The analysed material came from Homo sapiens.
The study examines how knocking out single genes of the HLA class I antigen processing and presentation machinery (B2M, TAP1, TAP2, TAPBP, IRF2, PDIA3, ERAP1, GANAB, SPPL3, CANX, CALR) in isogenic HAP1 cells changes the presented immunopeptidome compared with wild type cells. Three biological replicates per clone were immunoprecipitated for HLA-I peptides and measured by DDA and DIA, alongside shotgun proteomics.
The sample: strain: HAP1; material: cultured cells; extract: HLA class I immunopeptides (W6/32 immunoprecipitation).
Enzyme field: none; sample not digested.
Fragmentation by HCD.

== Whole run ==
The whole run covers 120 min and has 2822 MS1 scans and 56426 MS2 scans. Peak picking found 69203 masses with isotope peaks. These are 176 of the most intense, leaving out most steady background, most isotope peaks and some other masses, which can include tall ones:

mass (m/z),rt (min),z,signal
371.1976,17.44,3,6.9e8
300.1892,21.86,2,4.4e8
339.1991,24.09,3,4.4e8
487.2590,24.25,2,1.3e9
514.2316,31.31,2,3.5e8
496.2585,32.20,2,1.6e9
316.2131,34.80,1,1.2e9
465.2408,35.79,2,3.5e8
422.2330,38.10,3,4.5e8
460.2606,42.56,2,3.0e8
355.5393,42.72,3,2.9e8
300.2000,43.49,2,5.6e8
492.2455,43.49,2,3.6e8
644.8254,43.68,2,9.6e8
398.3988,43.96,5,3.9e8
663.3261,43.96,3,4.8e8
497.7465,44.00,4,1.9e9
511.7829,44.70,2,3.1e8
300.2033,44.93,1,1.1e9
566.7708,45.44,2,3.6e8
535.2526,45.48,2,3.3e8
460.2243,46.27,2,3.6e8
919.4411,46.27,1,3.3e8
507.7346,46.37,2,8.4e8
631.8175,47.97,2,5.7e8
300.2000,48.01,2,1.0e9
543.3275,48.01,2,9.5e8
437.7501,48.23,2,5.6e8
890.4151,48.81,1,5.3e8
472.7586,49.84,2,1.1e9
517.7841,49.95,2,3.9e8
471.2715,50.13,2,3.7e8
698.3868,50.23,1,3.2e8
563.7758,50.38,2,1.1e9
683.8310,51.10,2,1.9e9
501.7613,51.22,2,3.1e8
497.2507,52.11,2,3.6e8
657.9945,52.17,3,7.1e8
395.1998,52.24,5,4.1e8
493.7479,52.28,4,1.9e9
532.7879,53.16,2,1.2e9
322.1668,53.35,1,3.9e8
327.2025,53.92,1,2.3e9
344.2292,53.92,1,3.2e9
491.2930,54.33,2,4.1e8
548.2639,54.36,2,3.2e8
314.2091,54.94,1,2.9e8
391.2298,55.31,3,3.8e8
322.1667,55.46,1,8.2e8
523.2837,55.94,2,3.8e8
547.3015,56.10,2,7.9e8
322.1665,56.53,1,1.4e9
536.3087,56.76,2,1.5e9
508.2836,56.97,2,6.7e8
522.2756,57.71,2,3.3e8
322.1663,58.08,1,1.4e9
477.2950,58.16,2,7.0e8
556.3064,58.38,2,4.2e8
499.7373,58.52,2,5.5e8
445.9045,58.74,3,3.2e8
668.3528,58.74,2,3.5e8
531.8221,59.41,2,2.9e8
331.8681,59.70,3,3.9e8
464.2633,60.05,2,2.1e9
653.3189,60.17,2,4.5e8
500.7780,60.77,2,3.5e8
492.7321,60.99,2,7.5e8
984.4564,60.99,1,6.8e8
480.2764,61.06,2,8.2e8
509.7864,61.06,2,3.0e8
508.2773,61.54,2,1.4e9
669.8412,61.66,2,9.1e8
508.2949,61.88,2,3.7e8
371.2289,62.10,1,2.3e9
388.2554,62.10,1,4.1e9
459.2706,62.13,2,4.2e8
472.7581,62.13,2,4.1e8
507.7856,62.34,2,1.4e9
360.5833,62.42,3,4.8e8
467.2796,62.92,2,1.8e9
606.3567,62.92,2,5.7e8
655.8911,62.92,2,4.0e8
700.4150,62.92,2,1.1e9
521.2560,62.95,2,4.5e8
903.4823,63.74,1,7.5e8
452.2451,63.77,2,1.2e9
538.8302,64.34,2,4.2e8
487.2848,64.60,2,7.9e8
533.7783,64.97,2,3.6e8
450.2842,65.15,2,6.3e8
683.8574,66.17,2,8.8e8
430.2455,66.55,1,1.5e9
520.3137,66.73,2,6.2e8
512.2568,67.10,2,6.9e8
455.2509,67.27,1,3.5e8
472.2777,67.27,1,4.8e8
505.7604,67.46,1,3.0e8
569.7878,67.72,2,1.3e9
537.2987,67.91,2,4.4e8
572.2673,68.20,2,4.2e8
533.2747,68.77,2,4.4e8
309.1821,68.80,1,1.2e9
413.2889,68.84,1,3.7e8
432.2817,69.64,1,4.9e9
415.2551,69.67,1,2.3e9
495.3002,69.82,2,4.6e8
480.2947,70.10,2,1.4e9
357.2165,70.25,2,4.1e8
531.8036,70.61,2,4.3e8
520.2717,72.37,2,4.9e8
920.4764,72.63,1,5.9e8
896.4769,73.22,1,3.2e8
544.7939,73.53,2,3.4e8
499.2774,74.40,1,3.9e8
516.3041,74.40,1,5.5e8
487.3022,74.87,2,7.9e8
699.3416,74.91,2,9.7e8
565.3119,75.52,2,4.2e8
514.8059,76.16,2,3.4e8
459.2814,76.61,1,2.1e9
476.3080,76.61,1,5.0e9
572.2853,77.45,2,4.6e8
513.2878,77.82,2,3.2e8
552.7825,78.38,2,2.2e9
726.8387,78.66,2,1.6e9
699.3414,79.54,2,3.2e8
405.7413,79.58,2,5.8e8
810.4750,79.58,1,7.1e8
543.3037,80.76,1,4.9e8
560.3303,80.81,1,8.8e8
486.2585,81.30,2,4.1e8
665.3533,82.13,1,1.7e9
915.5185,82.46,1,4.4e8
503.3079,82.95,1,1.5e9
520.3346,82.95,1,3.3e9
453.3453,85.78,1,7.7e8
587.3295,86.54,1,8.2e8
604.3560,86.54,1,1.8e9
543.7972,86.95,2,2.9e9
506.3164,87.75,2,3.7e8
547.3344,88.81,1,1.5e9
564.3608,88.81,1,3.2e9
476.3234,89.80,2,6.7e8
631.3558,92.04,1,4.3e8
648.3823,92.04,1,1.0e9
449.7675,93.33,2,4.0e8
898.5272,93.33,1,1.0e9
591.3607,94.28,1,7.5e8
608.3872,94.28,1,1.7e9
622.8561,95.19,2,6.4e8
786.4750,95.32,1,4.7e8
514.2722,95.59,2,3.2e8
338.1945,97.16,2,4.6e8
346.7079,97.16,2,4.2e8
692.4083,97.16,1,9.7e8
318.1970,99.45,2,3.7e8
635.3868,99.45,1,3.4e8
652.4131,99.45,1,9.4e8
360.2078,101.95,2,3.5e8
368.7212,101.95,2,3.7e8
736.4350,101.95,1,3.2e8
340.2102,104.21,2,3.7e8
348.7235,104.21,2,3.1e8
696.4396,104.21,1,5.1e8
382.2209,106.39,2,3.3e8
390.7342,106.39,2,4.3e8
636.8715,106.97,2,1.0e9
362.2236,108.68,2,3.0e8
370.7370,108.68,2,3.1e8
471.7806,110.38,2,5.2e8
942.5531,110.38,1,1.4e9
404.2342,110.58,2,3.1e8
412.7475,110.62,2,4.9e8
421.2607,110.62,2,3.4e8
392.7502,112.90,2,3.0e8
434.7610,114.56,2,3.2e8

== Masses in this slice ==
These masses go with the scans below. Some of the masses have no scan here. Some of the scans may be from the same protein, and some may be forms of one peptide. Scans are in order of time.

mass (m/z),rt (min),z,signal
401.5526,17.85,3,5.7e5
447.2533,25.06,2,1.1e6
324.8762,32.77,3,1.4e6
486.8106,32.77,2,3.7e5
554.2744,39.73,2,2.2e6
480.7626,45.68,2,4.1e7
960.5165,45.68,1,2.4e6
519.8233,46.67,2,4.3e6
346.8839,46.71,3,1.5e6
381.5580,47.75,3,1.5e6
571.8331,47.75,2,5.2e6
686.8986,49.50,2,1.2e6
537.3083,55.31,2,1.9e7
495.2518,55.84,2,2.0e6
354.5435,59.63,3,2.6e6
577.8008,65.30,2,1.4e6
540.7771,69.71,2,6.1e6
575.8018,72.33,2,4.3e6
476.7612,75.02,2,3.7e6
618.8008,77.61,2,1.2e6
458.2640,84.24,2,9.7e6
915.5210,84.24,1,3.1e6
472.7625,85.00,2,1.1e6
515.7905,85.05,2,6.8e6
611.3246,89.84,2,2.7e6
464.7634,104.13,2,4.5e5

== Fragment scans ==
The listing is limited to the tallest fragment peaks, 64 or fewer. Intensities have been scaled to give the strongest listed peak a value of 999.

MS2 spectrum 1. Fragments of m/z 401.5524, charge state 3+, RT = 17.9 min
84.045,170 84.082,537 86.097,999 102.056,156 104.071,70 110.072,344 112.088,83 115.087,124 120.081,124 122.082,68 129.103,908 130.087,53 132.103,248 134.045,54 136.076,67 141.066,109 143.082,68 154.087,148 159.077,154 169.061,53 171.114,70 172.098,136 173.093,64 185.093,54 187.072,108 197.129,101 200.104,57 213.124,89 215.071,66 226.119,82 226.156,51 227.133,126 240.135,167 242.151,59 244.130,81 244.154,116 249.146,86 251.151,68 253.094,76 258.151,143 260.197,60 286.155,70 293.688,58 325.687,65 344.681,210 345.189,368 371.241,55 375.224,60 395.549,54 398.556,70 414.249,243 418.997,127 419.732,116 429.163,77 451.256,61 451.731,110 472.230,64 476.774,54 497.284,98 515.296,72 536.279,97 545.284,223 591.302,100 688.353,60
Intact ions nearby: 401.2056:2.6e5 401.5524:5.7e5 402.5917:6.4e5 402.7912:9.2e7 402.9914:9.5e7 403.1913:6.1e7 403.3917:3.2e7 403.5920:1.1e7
Fragment matches:
immonium L/I: 86.097
immonium K-NH3: 84.082
y(1): 132.103
b(3): 414.249
y(6)++: 344.681
immonium E-H2O: 84.045
immonium E: 102.056
b(4)++: 258.151
y(5): 591.302
b(4)-H2O: 497.284
b(9)++: 536.279
b(4)-H2O++: 249.146
immonium R-NH3: 112.088
int(PSED): 429.163
b(4): 515.296
b(2): 286.155
b(8)++: 472.230
y(2): 260.197
y(3): 375.224
y(6): 688.353
precursor-H2O+++: 395.549
Sequence: REKTPSEDKL (99%)
Source protein: Biorientation of chromosomes in cell division protein 1-like 1 (BOD1L1, Q8NFC6)

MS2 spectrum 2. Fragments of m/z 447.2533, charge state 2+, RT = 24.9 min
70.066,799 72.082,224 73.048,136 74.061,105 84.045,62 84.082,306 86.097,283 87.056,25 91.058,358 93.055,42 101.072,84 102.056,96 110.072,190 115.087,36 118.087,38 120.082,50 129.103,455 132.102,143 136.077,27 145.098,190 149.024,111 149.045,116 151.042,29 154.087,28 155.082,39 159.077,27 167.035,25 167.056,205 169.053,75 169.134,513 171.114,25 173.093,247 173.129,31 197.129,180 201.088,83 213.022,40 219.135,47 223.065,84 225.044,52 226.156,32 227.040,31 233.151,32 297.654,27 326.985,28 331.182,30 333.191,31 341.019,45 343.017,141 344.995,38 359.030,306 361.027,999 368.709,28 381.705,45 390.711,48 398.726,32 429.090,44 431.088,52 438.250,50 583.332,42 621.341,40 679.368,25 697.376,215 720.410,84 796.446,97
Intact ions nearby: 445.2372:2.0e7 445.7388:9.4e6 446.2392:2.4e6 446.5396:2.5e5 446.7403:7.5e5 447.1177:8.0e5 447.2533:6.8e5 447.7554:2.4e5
Fragment matches:
immonium P: 70.066
a(2): 169.134
immonium L/I: 86.097
immonium V: 72.082
y(6): 697.376
immonium H: 110.072
b(2): 197.129
y(1): 132.102
immonium T: 74.061
y(7): 796.446
precursor-H2O++: 438.250
b(7)++: 381.705
y(5): 583.332
y(2): 233.151
y(7)++: 398.726
b(6)++: 331.182
y(6)-H2O: 679.368
immonium N: 87.056
Sequence: PVNGRHTL (98%)
Source protein: Endothelin-converting enzyme 1 (ECE1, P42892)

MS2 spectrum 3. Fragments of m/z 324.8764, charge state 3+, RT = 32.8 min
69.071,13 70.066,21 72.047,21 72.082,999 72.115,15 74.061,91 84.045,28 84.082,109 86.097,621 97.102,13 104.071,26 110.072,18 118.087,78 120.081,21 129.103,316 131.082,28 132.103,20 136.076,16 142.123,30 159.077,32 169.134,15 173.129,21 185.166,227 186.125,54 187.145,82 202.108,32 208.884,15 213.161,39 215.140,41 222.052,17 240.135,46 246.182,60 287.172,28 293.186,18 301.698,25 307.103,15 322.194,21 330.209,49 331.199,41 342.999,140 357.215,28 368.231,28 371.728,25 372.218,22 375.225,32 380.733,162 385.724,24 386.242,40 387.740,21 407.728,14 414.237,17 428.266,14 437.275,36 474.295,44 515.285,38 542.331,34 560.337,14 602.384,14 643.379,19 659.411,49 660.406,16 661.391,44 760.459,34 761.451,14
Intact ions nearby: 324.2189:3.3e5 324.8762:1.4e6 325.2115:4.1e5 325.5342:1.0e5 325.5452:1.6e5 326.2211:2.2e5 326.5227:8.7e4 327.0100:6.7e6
Fragment matches:
immonium V: 72.082
immonium L/I: 86.097
a(2): 185.166
y(7)++: 380.733
immonium K-NH3: 84.082
immonium T: 74.061
int(LT-CO): 187.145
y(1): 118.087
y(2): 246.182
int(GK): 186.125
y(6): 659.411
y(6)++: 330.209
y(4): 474.295
int(LT): 215.140
int(TGKV): 386.242
b(2): 213.161
y(8)++: 437.275
y(7): 760.459
y(3): 375.225
int(TG): 159.077
y(3)-H2O: 357.215
int(TGK): 287.172
immonium E-H2O: 84.045
int(TG-CO): 131.082
y(7)-H2O++: 371.728
y(5)++: 301.698
y(7)-NH3++: 372.218
y(5)-NH3++: 293.186
int(GKVE): 414.237
b(8)++: 428.266
y(5): 602.384
Sequence: VLTGKVEKV (99%)
Source protein: Autophagy-related protein 16-1 (ATG16L1, Q676U5)

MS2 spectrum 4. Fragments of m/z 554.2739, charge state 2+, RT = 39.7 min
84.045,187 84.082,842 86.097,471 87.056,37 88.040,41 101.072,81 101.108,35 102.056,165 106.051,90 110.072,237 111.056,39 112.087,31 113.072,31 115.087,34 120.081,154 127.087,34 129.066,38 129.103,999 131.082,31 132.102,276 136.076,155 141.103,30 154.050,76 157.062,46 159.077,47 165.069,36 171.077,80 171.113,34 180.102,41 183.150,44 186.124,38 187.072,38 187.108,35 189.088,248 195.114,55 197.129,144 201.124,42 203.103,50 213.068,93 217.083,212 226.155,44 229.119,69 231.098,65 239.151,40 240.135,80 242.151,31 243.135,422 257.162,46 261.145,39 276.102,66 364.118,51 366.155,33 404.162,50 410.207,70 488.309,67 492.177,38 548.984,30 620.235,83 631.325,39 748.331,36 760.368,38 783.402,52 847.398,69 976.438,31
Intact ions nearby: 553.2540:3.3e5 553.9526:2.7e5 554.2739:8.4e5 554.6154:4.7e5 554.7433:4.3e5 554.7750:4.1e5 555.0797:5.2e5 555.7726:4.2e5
Fragment matches:
immonium K-NH3: 84.082
immonium L/I: 86.097
y(2)-H2O: 243.135
y(1): 132.102
a(2): 189.088
b(2): 217.083
immonium E-H2O: 84.045
immonium E: 102.056
b(5): 620.235
immonium Q: 101.072
b(7): 847.398
y(4): 488.309
b(7)-CH4SO: 783.402
b(3): 364.118
int(M(ox)QQ): 404.162
y(2): 261.145
b(4): 492.177
b(6): 748.331
immonium K: 101.108
b(6)-NH3++: 366.155
b(8): 976.438
Sequence: SEM(ox)QQKVEL (99%)
Source protein: Ninein (NIN, Q8N4C6)

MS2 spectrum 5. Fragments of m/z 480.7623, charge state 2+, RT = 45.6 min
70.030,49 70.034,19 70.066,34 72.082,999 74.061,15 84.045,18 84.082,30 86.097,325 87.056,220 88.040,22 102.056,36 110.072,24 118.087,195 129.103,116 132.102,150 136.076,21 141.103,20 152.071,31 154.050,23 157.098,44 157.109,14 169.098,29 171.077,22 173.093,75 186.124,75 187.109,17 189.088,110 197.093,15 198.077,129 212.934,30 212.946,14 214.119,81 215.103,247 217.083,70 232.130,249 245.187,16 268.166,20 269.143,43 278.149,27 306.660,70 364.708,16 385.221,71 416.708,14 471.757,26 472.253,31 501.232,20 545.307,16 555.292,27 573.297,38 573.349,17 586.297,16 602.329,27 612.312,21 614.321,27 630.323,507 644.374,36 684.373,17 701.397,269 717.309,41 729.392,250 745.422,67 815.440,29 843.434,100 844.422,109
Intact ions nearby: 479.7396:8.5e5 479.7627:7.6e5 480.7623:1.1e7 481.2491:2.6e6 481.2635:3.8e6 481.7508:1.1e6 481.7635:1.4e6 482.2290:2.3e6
Fragment matches:
immonium V: 72.082
b(6): 630.323
immonium L/I: 86.097
a(7): 701.397
b(7): 729.392
y(2): 232.130
y(2)-NH3: 215.103
immonium N: 87.056
y(1): 118.087
int(GV-CO): 129.103
int(ST): 189.088
b(8): 843.434
y(2)-H2O: 214.119
b(3): 385.221
b(6)-H2O++: 306.660
int(GV): 157.098
b(5): 573.297
b(4): 472.253
a(8): 815.440
a(6): 602.329
b(5)-H2O++: 278.149
b(5)-H2O: 555.292
precursor-H2O++: 471.757
int(ST-H2O): 171.077
immonium D: 88.040
b(6)-H2O: 612.312
a(5): 545.307
immonium T: 74.061
Sequence: RLDSTGVNV (99%)
Source protein: Protein FAM72A (FAM72A, Q5TYM5) (or a close relative)

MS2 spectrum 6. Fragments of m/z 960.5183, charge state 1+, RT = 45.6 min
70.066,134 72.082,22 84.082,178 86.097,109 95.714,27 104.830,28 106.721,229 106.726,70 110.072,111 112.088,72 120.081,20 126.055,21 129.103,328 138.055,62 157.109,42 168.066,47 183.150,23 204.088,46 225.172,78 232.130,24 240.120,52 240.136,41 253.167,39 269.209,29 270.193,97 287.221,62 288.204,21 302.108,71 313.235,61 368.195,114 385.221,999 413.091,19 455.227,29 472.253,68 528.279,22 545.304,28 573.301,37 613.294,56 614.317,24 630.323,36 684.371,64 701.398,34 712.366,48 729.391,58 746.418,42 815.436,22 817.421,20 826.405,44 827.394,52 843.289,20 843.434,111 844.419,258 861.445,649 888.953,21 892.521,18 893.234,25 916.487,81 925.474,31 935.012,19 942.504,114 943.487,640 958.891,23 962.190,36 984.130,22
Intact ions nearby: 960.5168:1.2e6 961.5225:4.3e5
The same neutral mass as scan 5, at another charge and at about the same time. The peaks in common include that scan's b(3), b(4), b(5), b(6), b(7), b(8) and y(2).
Fragment matches:
b(3): 385.221
precursor-NH3: 943.487
precursor-H2O: 942.504
b(8): 843.434
immonium L/I: 86.097
b(2): 270.193
immonium R-NH3: 112.088
b(4): 472.253
b(7): 729.391
b(6)-NH3: 613.294
b(7)-NH3: 712.366
b(8)-NH3: 826.405
b(5): 573.301
b(6): 630.323
a(7): 701.398
b(4)-NH3: 455.227
a(5): 545.304
y(2): 232.130
a(8): 815.436
immonium V: 72.082
Sequence: RLDSTGVNV (99%)
Source protein: Protein FAM72A (FAM72A, Q5TYM5) (or a close relative)

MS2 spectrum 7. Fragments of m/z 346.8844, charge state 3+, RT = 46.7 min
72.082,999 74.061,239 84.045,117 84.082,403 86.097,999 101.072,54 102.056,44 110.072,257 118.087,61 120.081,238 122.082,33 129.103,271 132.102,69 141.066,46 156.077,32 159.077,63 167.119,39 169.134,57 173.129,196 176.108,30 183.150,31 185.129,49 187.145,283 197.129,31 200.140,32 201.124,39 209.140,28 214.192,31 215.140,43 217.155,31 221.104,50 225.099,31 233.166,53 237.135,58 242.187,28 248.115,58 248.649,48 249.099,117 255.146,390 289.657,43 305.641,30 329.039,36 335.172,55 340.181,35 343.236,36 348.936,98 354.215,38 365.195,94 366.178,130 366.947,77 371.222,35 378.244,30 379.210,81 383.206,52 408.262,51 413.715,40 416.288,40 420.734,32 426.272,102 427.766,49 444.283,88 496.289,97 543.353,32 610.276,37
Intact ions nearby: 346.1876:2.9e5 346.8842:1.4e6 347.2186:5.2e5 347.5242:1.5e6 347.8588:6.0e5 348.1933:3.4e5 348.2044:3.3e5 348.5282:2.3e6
Fragment matches:
immonium L/I: 86.097
immonium V: 72.082
immonium K-NH3: 84.082
y(2): 255.146
int(IT-CO): 187.145
immonium H: 110.072
immonium T: 74.061
int(TV-CO): 173.129
y(3)-NH3: 366.178
immonium Q-NH3: 84.045
b(4)-H2O: 426.272
y(4): 496.289
y(3)-H2O: 365.195
b(4): 444.283
int(IQH): 379.210
y(1): 118.087
y(2)-H2O: 237.135
immonium Q: 101.072
y(3): 383.206
y(4)++: 248.649
int(IT): 215.140
a(4): 416.288
int(TV): 201.124
b(3): 343.236
b(5): 543.353
a(2): 214.192
int(IT-H2O): 197.129
b(2): 242.187
Sequence: KITTVIQHV (99%)
Source protein: Centromere protein H (CENPH, Q9H3R5)

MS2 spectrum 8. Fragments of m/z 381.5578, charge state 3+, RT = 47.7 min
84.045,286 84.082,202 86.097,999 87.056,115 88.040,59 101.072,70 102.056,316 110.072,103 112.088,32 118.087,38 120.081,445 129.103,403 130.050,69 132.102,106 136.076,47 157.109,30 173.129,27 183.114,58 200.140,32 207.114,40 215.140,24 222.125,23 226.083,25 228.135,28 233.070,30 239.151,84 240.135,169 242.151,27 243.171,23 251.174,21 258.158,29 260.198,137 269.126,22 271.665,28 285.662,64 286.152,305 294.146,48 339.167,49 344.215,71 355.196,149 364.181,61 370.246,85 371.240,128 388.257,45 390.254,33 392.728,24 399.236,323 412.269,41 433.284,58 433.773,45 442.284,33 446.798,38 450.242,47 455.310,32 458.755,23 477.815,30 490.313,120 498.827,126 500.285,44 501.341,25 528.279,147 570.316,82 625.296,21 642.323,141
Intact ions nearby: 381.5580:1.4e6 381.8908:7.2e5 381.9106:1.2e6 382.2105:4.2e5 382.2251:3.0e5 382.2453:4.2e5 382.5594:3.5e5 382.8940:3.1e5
Fragment matches:
immonium L/I: 86.097
b(3): 399.236
immonium E: 102.056
b(2): 286.152
immonium E-H2O: 84.045
immonium K-NH3: 84.082
b(4): 528.279
b(5): 642.323
y(2): 260.198
a(3): 371.240
immonium N: 87.056
y(1): 132.102
y(3)-H2O: 370.246
immonium Q: 101.072
y(3): 388.257
a(4): 500.285
immonium R-NH3: 112.088
a(2): 258.158
y(4): 501.341
y(2)-NH3: 243.171
b(2)-NH3: 269.126
y(4)++: 251.174
b(5)-NH3: 625.296
Sequence: RELENLQKL (99%)
Source protein: Leucine-rich repeat-containing protein 40 (LRRC40, Q9H9A6)

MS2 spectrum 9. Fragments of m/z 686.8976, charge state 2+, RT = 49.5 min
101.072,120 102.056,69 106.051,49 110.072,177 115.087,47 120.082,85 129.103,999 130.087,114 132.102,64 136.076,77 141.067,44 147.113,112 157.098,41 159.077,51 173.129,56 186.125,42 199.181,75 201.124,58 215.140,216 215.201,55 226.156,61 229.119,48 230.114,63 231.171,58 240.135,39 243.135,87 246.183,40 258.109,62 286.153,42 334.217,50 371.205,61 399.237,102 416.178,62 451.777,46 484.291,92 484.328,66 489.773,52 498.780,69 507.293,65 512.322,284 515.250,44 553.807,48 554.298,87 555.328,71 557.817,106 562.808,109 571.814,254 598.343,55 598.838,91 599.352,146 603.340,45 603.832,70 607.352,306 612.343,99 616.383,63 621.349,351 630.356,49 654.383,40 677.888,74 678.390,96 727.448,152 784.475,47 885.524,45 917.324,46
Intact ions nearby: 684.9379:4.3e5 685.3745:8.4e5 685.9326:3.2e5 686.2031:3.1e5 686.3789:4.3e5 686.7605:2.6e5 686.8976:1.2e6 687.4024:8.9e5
Fragment matches:
b(11)++: 621.349
b(4): 512.322
b(10)++: 571.814
b(6): 727.448
b(5): 599.352
immonium Q: 101.072
b(10)-H2O++: 562.808
b(3): 399.237
b(11)-H2O++: 612.343
precursor-H2O++ isotope: 678.390
precursor-H2O++: 677.888
b(9)-NH3++: 498.780
immonium E: 102.056
a(4): 484.328
b(9)++: 507.293
y(1): 132.102
int(GTQE): 416.178
y(2): 231.171
b(7): 784.475
b(8): 885.524
b(2): 286.153
Sequence: REIISKGTQEVL (99%)
Source protein: Leucine-rich repeat-containing protein 40 (LRRC40, Q9H9A6)

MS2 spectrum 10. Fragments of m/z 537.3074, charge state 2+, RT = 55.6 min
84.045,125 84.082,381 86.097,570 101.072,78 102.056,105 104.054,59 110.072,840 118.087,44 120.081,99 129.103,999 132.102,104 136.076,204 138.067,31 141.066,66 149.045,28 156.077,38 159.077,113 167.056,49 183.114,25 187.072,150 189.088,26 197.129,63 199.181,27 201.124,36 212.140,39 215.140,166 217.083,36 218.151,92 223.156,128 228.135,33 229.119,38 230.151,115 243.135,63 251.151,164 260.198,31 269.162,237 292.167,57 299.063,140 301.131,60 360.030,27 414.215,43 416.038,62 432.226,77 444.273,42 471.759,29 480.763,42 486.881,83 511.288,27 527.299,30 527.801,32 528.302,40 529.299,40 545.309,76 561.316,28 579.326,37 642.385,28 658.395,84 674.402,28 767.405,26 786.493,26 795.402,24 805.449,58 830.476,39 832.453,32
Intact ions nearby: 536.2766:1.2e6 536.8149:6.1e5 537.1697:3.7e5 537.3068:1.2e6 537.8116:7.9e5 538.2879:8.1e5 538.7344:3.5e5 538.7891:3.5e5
Fragment matches:
immonium H: 110.072
immonium L/I: 86.097
immonium K-NH3: 84.082
y(2): 269.162
immonium Y: 136.076
y(2)-H2O: 251.151
b(2): 187.072
immonium E-H2O: 84.045
int(TK): 230.151
a(2): 159.077
immonium E: 102.056
y(1): 132.102
y(5): 658.395
y(3): 432.226
y(4): 545.309
int(YH): 301.131
b(7): 805.449
y(3)-H2O: 414.215
y(7)++: 444.273
precursor-H2O++: 528.302
b(5): 529.299
int(TK-H2O): 212.140
y(4)-H2O: 527.299
b(8)++: 471.759
b(6): 642.385
b(5)-H2O: 511.288
y(6): 786.493
Sequence: GETKIIYHL (99%)
Source protein: Segment polarity protein dishevelled homolog DVL-3 (DVL3, Q92997)

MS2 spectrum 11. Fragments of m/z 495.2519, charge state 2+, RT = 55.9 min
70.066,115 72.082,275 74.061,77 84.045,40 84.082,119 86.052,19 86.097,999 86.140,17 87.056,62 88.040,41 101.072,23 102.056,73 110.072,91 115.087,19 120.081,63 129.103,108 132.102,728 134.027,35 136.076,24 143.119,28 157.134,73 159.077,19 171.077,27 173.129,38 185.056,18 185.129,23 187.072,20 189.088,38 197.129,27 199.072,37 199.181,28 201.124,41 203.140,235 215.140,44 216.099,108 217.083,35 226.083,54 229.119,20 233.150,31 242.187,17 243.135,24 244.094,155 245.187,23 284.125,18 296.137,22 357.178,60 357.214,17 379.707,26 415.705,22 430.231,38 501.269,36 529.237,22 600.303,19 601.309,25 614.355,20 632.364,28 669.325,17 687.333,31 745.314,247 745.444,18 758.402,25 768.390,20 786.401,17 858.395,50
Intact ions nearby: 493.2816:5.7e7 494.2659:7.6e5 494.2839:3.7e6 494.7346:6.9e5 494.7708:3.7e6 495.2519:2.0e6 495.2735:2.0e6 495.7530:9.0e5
Fragment matches:
immonium L/I: 86.097
y(1): 132.102
b(7): 745.314
immonium E: 102.056
b(8): 858.395
int(DL-CO): 201.124
immonium D: 88.040
immonium E-H2O: 84.045
a(2): 189.088
b(2)-H2O: 199.072
b(2): 217.083
y(2): 245.187
int(AD): 187.072
int(DL): 229.119
int(AD-CO): 159.077
Sequence: SEDRAADLL (60%); alternatively SEVENWLL (10%); alternatively another sequence or form (30%)
Source protein: Biorientation of chromosomes in cell division protein 1-like 1 (BOD1L1, Q8NFC6), if the peptide is right

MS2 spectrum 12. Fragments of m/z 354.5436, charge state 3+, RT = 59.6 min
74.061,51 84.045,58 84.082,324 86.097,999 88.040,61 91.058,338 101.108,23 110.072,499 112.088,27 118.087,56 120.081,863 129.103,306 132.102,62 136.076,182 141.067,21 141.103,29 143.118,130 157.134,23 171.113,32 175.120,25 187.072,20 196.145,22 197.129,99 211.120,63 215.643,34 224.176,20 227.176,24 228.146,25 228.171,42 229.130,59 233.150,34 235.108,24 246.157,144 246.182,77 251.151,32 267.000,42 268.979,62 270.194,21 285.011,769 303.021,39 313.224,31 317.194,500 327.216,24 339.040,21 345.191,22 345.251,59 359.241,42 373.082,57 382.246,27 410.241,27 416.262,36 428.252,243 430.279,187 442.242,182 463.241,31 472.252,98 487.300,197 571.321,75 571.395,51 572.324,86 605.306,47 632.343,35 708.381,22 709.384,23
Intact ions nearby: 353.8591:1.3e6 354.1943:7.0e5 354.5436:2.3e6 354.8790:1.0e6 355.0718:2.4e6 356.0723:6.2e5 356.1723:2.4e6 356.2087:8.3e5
Fragment matches:
immonium L/I: 86.097
immonium F: 120.081
y(3): 317.194
immonium K-NH3: 84.082
b(4): 428.252
y(5): 487.300
y(4): 430.279
y(2): 246.157
int(GL-CO): 143.118
immonium D: 88.040
y(2)-NH3: 229.130
b(6): 632.343
y(4)++: 215.643
int(GL): 171.113
b(3): 313.224
b(4)-H2O: 410.241
immonium R-NH3: 112.088
y(2)-H2O: 228.146
a(1): 101.108
b(2)-H2O: 224.176
int(AD): 187.072
Sequence: KLADFGLARA (99%)
Source protein: Cyclin-dependent kinase 1 (CDK1, P06493) (or a close relative)
Further peaks fit a co-eluting peptide: RVADYIVKV [z=3] - y(1) 118.087, y(2) 246.182, b(3) 327.216, y(3) 345.251, b(4) 442.242, b(5) 605.306

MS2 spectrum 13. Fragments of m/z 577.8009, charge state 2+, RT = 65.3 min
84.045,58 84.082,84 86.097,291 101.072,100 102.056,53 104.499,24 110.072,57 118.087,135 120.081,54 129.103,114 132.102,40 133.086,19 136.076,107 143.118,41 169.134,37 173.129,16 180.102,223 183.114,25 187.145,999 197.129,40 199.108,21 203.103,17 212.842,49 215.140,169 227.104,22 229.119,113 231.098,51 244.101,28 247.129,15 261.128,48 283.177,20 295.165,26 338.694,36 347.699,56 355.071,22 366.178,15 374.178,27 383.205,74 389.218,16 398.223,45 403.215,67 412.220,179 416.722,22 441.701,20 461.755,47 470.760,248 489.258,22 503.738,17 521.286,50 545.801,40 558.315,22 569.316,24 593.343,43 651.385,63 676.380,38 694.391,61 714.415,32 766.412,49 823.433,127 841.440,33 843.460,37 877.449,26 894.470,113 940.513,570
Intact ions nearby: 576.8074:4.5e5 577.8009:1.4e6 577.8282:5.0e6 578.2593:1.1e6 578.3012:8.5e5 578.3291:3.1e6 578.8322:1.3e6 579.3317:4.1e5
Fragment matches:
immonium L/I: 86.097
y(7): 894.470
immonium Y: 136.076
immonium Q: 101.072
y(5): 651.385
immonium Q-NH3: 84.045
y(6): 766.412
b(2): 261.128
b(2)-CH4SO: 197.129
y(1): 132.102
precursor-CH4SO++: 545.801
b(6)++: 374.178
y(7)-NH3: 877.449
y(2): 295.165
b(8)-NH3++: 503.738
Sequence: LM(ox)QDSRLYL (99%)
Source protein: Cyclin-dependent kinase 1 (CDK1, P06493)
Further peaks fit a co-eluting peptide: TLPERPLTEV [z=2] - y(1) 118.087, b(2) 215.140, y(2) 247.129, y(5) 558.315, b(6) 694.391, y(6) 714.415, y(7) 843.460, y(8) 940.513

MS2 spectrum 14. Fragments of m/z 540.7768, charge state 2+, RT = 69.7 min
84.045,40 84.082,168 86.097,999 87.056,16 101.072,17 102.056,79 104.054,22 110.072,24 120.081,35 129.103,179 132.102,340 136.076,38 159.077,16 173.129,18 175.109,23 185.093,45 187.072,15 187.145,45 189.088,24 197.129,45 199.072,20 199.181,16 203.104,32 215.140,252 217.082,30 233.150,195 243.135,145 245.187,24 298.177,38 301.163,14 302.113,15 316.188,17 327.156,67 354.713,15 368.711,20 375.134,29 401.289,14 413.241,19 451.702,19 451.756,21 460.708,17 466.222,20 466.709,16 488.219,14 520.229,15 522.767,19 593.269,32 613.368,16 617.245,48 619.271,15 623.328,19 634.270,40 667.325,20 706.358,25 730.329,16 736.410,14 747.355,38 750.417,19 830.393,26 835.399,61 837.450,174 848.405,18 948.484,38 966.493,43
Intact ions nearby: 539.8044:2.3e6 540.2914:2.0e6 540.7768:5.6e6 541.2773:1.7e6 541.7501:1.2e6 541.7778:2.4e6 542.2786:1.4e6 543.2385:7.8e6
Fragment matches:
immonium L/I: 86.097
y(1): 132.102
y(2)-H2O: 215.140
y(2): 233.150
immonium K-NH3: 84.082
immonium E: 102.056
b(5)-NH3: 617.245
int(TT-H2O): 185.093
b(5): 634.270
immonium E-H2O: 84.045
b(6): 747.355
int(TT): 203.104
int(MEN): 375.134
b(7)-H2O: 830.393
int(TT-CO): 175.109
immonium M: 104.054
b(8)-H2O++: 466.222
b(7): 848.405
y(3)-H2O: 316.188
immonium N: 87.056
b(6)-NH3: 730.329
b(4): 520.229
int(MENL): 488.219
Sequence: KMMENLTTL (99%)
Source protein: Leucine-rich repeat-containing protein 40 (LRRC40, Q9H9A6)

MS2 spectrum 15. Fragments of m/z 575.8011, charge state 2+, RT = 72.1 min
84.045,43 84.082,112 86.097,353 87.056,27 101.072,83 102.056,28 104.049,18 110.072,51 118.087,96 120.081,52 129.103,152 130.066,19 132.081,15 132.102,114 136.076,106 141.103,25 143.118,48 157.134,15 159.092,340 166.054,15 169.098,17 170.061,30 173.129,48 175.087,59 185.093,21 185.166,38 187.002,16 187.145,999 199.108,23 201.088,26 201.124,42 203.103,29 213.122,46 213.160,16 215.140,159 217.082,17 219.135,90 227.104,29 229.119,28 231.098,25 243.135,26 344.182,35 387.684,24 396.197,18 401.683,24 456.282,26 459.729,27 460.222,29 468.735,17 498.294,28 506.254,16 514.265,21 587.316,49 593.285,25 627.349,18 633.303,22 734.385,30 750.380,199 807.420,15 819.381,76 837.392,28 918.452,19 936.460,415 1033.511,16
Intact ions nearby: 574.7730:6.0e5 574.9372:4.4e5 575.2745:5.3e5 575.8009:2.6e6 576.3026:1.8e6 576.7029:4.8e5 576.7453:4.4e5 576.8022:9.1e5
Fragment matches:
a(2): 187.145
y(7): 936.460
immonium L/I: 86.097
immonium W: 159.092
y(6): 750.380
b(2): 215.140
immonium Y: 136.076
y(1): 118.087
y(5): 587.316
immonium E-H2O: 84.045
y(3): 344.182
y(7)-NH3++: 460.222
int(PE): 227.104
y(2)-H2O: 229.119
immonium E: 102.056
y(7)-H2O++: 459.729
int(WYRS): 593.285
int(PE-CO): 199.108
int(SP): 185.093
y(7)-H2O: 918.452
y(7)++: 468.735
int(WYR): 506.254
b(8): 1033.511
b(6): 807.420
Sequence: TLWYRSPEV (99%)
Source protein: Cyclin-dependent kinase 1 (CDK1, P06493)

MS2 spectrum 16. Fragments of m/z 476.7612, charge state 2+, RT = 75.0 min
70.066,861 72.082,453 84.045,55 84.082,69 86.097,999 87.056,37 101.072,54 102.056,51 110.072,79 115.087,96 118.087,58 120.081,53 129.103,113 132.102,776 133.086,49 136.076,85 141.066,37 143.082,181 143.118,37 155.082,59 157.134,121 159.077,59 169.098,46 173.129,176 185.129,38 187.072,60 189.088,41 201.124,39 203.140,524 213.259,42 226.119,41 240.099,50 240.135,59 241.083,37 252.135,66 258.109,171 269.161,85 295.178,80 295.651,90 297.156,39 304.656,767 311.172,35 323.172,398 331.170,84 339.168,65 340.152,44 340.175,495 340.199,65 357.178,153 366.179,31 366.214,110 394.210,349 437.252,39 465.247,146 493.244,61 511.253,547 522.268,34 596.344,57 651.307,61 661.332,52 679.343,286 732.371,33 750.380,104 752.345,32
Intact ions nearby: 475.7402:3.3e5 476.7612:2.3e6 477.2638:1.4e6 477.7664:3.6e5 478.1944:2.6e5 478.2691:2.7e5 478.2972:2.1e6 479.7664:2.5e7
Fragment matches:
immonium L/I: 86.097
immonium P: 70.066
y(1): 132.102
b(5): 511.253
y(2): 203.140
immonium V: 72.082
int(PGPA): 323.172
int(PGPAA): 394.210
b(7): 679.343
int(AA): 143.082
b(2): 258.109
b(3): 357.178
int(PGPAAA): 465.247
b(8): 750.380
int(AA-CO): 115.087
int(PGP): 252.135
b(3)-H2O: 339.168
b(5)-H2O: 493.244
int(PG): 155.082
int(PAA): 240.135
y(7): 596.344
immonium E-H2O: 84.045
a(1): 101.072
b(7)-H2O: 661.332
immonium E: 102.056
b(2)-H2O: 240.099
int(PA): 169.098
b(3)-NH3: 340.152
int(GPA): 226.119
int(GPAA): 297.156
y(2)-H2O: 185.129
b(2)-NH3: 241.083
int(PAAA): 311.172
b(8)-H2O: 732.371
Sequence: QEVPGPAAAL (99%)
Source protein: Proline-rich nuclear receptor coactivator 1 (PNRC1, Q12796)

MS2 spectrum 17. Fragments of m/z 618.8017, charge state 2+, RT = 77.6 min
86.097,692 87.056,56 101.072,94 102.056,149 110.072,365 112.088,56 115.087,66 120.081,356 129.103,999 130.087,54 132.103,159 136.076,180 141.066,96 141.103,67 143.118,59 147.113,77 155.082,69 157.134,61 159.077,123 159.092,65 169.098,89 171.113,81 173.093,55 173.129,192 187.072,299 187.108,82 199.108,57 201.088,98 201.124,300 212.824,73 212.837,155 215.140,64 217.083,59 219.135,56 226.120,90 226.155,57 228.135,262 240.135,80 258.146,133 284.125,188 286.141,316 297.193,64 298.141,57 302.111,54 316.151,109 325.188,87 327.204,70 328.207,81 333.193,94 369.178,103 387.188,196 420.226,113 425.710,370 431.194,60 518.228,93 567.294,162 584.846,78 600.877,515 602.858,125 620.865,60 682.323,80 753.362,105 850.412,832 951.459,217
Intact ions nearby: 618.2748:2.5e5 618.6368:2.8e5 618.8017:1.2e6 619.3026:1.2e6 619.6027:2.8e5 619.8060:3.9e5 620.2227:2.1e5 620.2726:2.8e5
Fragment matches: none
Sequence: unassigned

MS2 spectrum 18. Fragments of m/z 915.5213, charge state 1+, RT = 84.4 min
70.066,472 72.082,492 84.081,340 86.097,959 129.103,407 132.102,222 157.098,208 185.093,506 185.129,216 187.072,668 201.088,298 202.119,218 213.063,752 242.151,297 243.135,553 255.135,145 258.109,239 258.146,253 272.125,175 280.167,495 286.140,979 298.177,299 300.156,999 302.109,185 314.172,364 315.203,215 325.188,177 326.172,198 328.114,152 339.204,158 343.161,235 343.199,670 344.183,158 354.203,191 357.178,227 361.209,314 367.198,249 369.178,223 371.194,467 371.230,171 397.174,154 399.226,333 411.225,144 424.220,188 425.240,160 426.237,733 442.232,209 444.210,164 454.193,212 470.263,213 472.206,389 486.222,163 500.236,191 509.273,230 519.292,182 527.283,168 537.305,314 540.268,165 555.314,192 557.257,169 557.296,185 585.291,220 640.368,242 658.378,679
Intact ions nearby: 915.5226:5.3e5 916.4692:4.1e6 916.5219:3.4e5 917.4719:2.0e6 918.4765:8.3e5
Fragment matches:
immonium L/I: 86.097
y(6): 658.378
y(3)-H2O: 343.199
immonium P: 70.066
y(3): 361.209
b(6)-H2O: 537.305
b(3): 258.146
y(6)-H2O: 640.368
y(1): 132.102
b(5): 442.232
b(6): 555.314
b(5)-H2O: 424.220
Sequence: GLSPSIQTL (90%)

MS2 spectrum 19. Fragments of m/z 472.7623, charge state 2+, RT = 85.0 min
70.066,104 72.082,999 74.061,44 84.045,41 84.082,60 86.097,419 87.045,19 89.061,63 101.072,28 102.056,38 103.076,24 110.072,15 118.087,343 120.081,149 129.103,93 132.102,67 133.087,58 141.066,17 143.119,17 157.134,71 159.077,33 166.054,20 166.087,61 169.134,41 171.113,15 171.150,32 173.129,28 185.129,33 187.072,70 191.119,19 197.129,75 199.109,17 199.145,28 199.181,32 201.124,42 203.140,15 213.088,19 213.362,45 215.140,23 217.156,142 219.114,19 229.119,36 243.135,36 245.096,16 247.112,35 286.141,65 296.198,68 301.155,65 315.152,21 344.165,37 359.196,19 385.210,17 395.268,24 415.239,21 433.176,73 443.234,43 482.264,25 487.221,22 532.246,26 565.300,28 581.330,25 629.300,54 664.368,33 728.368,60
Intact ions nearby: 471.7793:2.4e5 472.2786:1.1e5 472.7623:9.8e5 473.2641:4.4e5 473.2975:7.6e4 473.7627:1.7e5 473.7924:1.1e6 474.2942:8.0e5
Fragment matches:
immonium V: 72.082
y(1): 118.087
y(2): 217.156
immonium P: 70.066
int(PV): 197.129
b(4): 433.176
b(2): 187.072
int(PVV): 296.198
b(3): 286.141
b(7): 728.368
b(6): 629.300
int(VM(ox)PV): 443.234
int(EV-CO): 201.124
int(PV-CO): 169.134
immonium E-H2O: 84.045
immonium E: 102.056
int(VM(ox)P): 344.165
int(EV): 229.119
int(VM(ox)): 247.112
a(2): 159.077
b(7)-CH4SO: 664.368
y(2)-H2O: 199.145
b(6)-CH4SO: 565.300
int(PVVV): 395.268
int(M(ox)P): 245.096
Sequence: GEVM(ox)PVVVV (98%)
Source protein: U11/U12 small nuclear ribonucleoprotein 25 kDa protein (SNRNP25, Q9BV90)

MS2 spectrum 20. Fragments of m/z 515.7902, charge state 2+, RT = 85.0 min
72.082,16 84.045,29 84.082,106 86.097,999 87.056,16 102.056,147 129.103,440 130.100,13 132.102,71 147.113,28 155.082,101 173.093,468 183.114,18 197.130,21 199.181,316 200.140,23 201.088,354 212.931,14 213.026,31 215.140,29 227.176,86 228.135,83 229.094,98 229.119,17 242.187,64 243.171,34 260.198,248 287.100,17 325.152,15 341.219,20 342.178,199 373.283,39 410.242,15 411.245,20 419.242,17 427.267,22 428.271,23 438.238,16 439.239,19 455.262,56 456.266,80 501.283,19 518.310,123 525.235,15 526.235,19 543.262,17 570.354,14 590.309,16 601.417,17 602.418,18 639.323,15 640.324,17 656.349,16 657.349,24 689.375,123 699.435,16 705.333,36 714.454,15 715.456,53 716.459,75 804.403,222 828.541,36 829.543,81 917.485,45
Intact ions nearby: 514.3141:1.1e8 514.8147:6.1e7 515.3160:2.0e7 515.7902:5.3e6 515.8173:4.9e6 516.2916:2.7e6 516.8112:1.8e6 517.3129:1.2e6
Fragment matches:
immonium L/I: 86.097
a(2): 199.181
y(7): 804.403
y(6): 689.375
y(4): 518.310
b(2): 227.176
y(8): 917.485
y(4)-NH3: 501.283
int(DGN): 287.100
immonium V: 72.082
immonium N: 87.056
Sequence: LLDGNPFRV (99%)
Source protein: Leucine-rich repeat-containing protein 40 (LRRC40, Q9H9A6)

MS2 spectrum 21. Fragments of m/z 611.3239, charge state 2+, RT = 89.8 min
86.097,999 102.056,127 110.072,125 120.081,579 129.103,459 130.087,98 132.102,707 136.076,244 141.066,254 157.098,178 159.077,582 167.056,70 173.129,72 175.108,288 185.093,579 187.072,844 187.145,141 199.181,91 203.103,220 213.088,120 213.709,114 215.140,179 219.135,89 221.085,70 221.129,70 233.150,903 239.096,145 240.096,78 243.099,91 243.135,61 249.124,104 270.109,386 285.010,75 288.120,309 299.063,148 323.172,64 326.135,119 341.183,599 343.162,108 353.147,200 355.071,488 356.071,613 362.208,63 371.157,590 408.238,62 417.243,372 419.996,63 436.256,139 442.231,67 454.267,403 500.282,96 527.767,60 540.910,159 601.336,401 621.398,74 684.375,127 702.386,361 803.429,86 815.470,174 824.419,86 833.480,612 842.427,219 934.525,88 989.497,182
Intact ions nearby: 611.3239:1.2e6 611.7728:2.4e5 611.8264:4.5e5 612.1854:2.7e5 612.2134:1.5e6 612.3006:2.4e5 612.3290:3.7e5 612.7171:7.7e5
Fragment matches:
immonium L/I: 86.097
y(2): 233.150
b(2): 187.072
y(1): 132.102
y(7): 833.480
int(PDK): 341.183
b(4)-H2O: 371.157
a(2): 159.077
int(PD-CO): 185.093
immonium F: 120.081
int(PDKL): 454.267
int(PDKLF): 601.336
b(3)-H2O: 270.109
y(7)++: 417.243
int(PDKLFT): 702.386
b(3): 288.120
int(TT-CO): 175.108
int(TT): 203.103
b(8): 842.427
b(9): 989.497
y(2)-H2O: 215.140
y(7)-H2O: 815.470
immonium E: 102.056
int(PD): 213.088
int(FT): 249.124
y(8): 934.525
b(8)-H2O: 824.419
y(5): 621.398
int(FT-CO): 221.129
int(TPDK): 442.231
y(3)-H2O: 362.208
y(7)-H2O++: 408.238
Sequence: GETTPDKLFTL (99%)
Source protein: NADH dehydrogenase [ubiquinone] flavoprotein 2, mitochondrial (NDUFV2, P19404)

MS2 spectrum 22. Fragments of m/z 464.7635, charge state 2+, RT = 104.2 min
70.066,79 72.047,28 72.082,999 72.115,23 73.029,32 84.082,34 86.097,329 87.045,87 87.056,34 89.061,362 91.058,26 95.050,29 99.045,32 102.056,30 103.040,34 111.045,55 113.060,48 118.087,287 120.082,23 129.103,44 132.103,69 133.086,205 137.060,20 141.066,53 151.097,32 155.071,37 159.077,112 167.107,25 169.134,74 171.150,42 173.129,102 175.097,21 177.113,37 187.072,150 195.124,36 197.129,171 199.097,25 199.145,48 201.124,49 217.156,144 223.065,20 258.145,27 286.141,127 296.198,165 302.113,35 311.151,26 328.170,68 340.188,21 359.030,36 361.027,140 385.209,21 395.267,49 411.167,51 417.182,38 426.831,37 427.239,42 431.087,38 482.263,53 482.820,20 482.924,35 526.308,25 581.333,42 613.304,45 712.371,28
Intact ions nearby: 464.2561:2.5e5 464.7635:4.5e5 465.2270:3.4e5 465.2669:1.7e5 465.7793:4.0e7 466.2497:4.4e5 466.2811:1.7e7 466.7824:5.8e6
Relative to scan 19, the neutral mass is about 16.00 Da lighter. Shared peaks include scan 19's b(2), b(3), y(1) and y(2). Shifted by that mass: scan 19's b(4) to 417.182, b(6) to 613.304, b(7) to 712.371.
Fragment matches:
immonium V: 72.082
y(1): 118.087
int(PVV): 296.198
b(2): 187.072
y(2): 217.156
b(3): 286.141
a(2): 159.077
immonium P: 70.066
int(VMP): 328.170
int(PVVV): 395.267
y(2)-H2O: 199.145
b(6): 613.304
int(VMPV): 427.239
b(4): 417.182
immonium E: 102.056
b(7): 712.371
a(3): 258.145
Sequence: GEVMPVVVV (99%)
Source protein: U11/U12 small nuclear ribonucleoprotein 25 kDa protein (SNRNP25, Q9BV90)

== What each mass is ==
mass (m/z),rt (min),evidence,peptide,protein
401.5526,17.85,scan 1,REKTPSEDKL,BOD1L1
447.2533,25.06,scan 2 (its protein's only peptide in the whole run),PVNGRHTL,ECE1 (rests on one peptide)
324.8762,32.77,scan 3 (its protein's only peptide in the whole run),VLTGKVEKV,ATG16L1 (rests on one peptide)
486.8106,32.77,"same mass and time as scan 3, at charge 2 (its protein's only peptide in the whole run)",VLTGKVEKV,ATG16L1 (rests on one peptide)
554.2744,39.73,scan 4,SEM(ox)QQKVEL,NIN
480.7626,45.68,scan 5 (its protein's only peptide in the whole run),RLDSTGVNV,FAM72A (or a close relative) (rests on one peptide)
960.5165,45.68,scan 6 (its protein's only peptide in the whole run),RLDSTGVNV,FAM72A (or a close relative) (rests on one peptide)
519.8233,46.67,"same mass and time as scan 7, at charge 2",KITTVIQHV,CENPH
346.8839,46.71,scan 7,KITTVIQHV,CENPH
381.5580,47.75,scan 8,RELENLQKL,LRRC40
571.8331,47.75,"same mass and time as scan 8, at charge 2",RELENLQKL,LRRC40
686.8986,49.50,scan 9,REIISKGTQEVL,LRRC40
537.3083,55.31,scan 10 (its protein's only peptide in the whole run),GETKIIYHL,DVL3 (rests on one peptide)
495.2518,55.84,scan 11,SEDRAADLL (uncertain),"BOD1L1, if the peptide is right"
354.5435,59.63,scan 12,KLADFGLARA,CDK1 (or a close relative)
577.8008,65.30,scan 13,LM(ox)QDSRLYL,CDK1
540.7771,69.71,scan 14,KMMENLTTL,LRRC40
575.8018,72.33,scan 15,TLWYRSPEV,CDK1
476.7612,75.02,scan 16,QEVPGPAAAL,PNRC1
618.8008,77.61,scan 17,not assigned,-
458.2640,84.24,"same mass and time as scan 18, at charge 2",GLSPSIQTL,-
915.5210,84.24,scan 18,GLSPSIQTL,-
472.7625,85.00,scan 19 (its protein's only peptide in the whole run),GEVM(ox)PVVVV,SNRNP25 (rests on one peptide)
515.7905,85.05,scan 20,LLDGNPFRV,LRRC40
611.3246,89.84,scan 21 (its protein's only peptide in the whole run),GETTPDKLFTL,NDUFV2 (rests on one peptide)
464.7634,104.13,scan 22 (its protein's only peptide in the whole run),GEVMPVVVV,SNRNP25 (rests on one peptide)

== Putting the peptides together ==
- Scans 8, 9, 14 and 20: 4 peptides of Leucine-rich repeat-containing protein 40 (LRRC40, Q9H9A6). These scans cover residues 125-133, 351-362, 539-547 and 571-579 of its 602 residues.
- Scans 12, 13 and 15: 3 peptides of Cyclin-dependent kinase 1 (CDK1, P06493). These scans cover residues 70-78, 143-152 and 166-174 of its 297 residues. 1 of the peptides could also come from a close relative.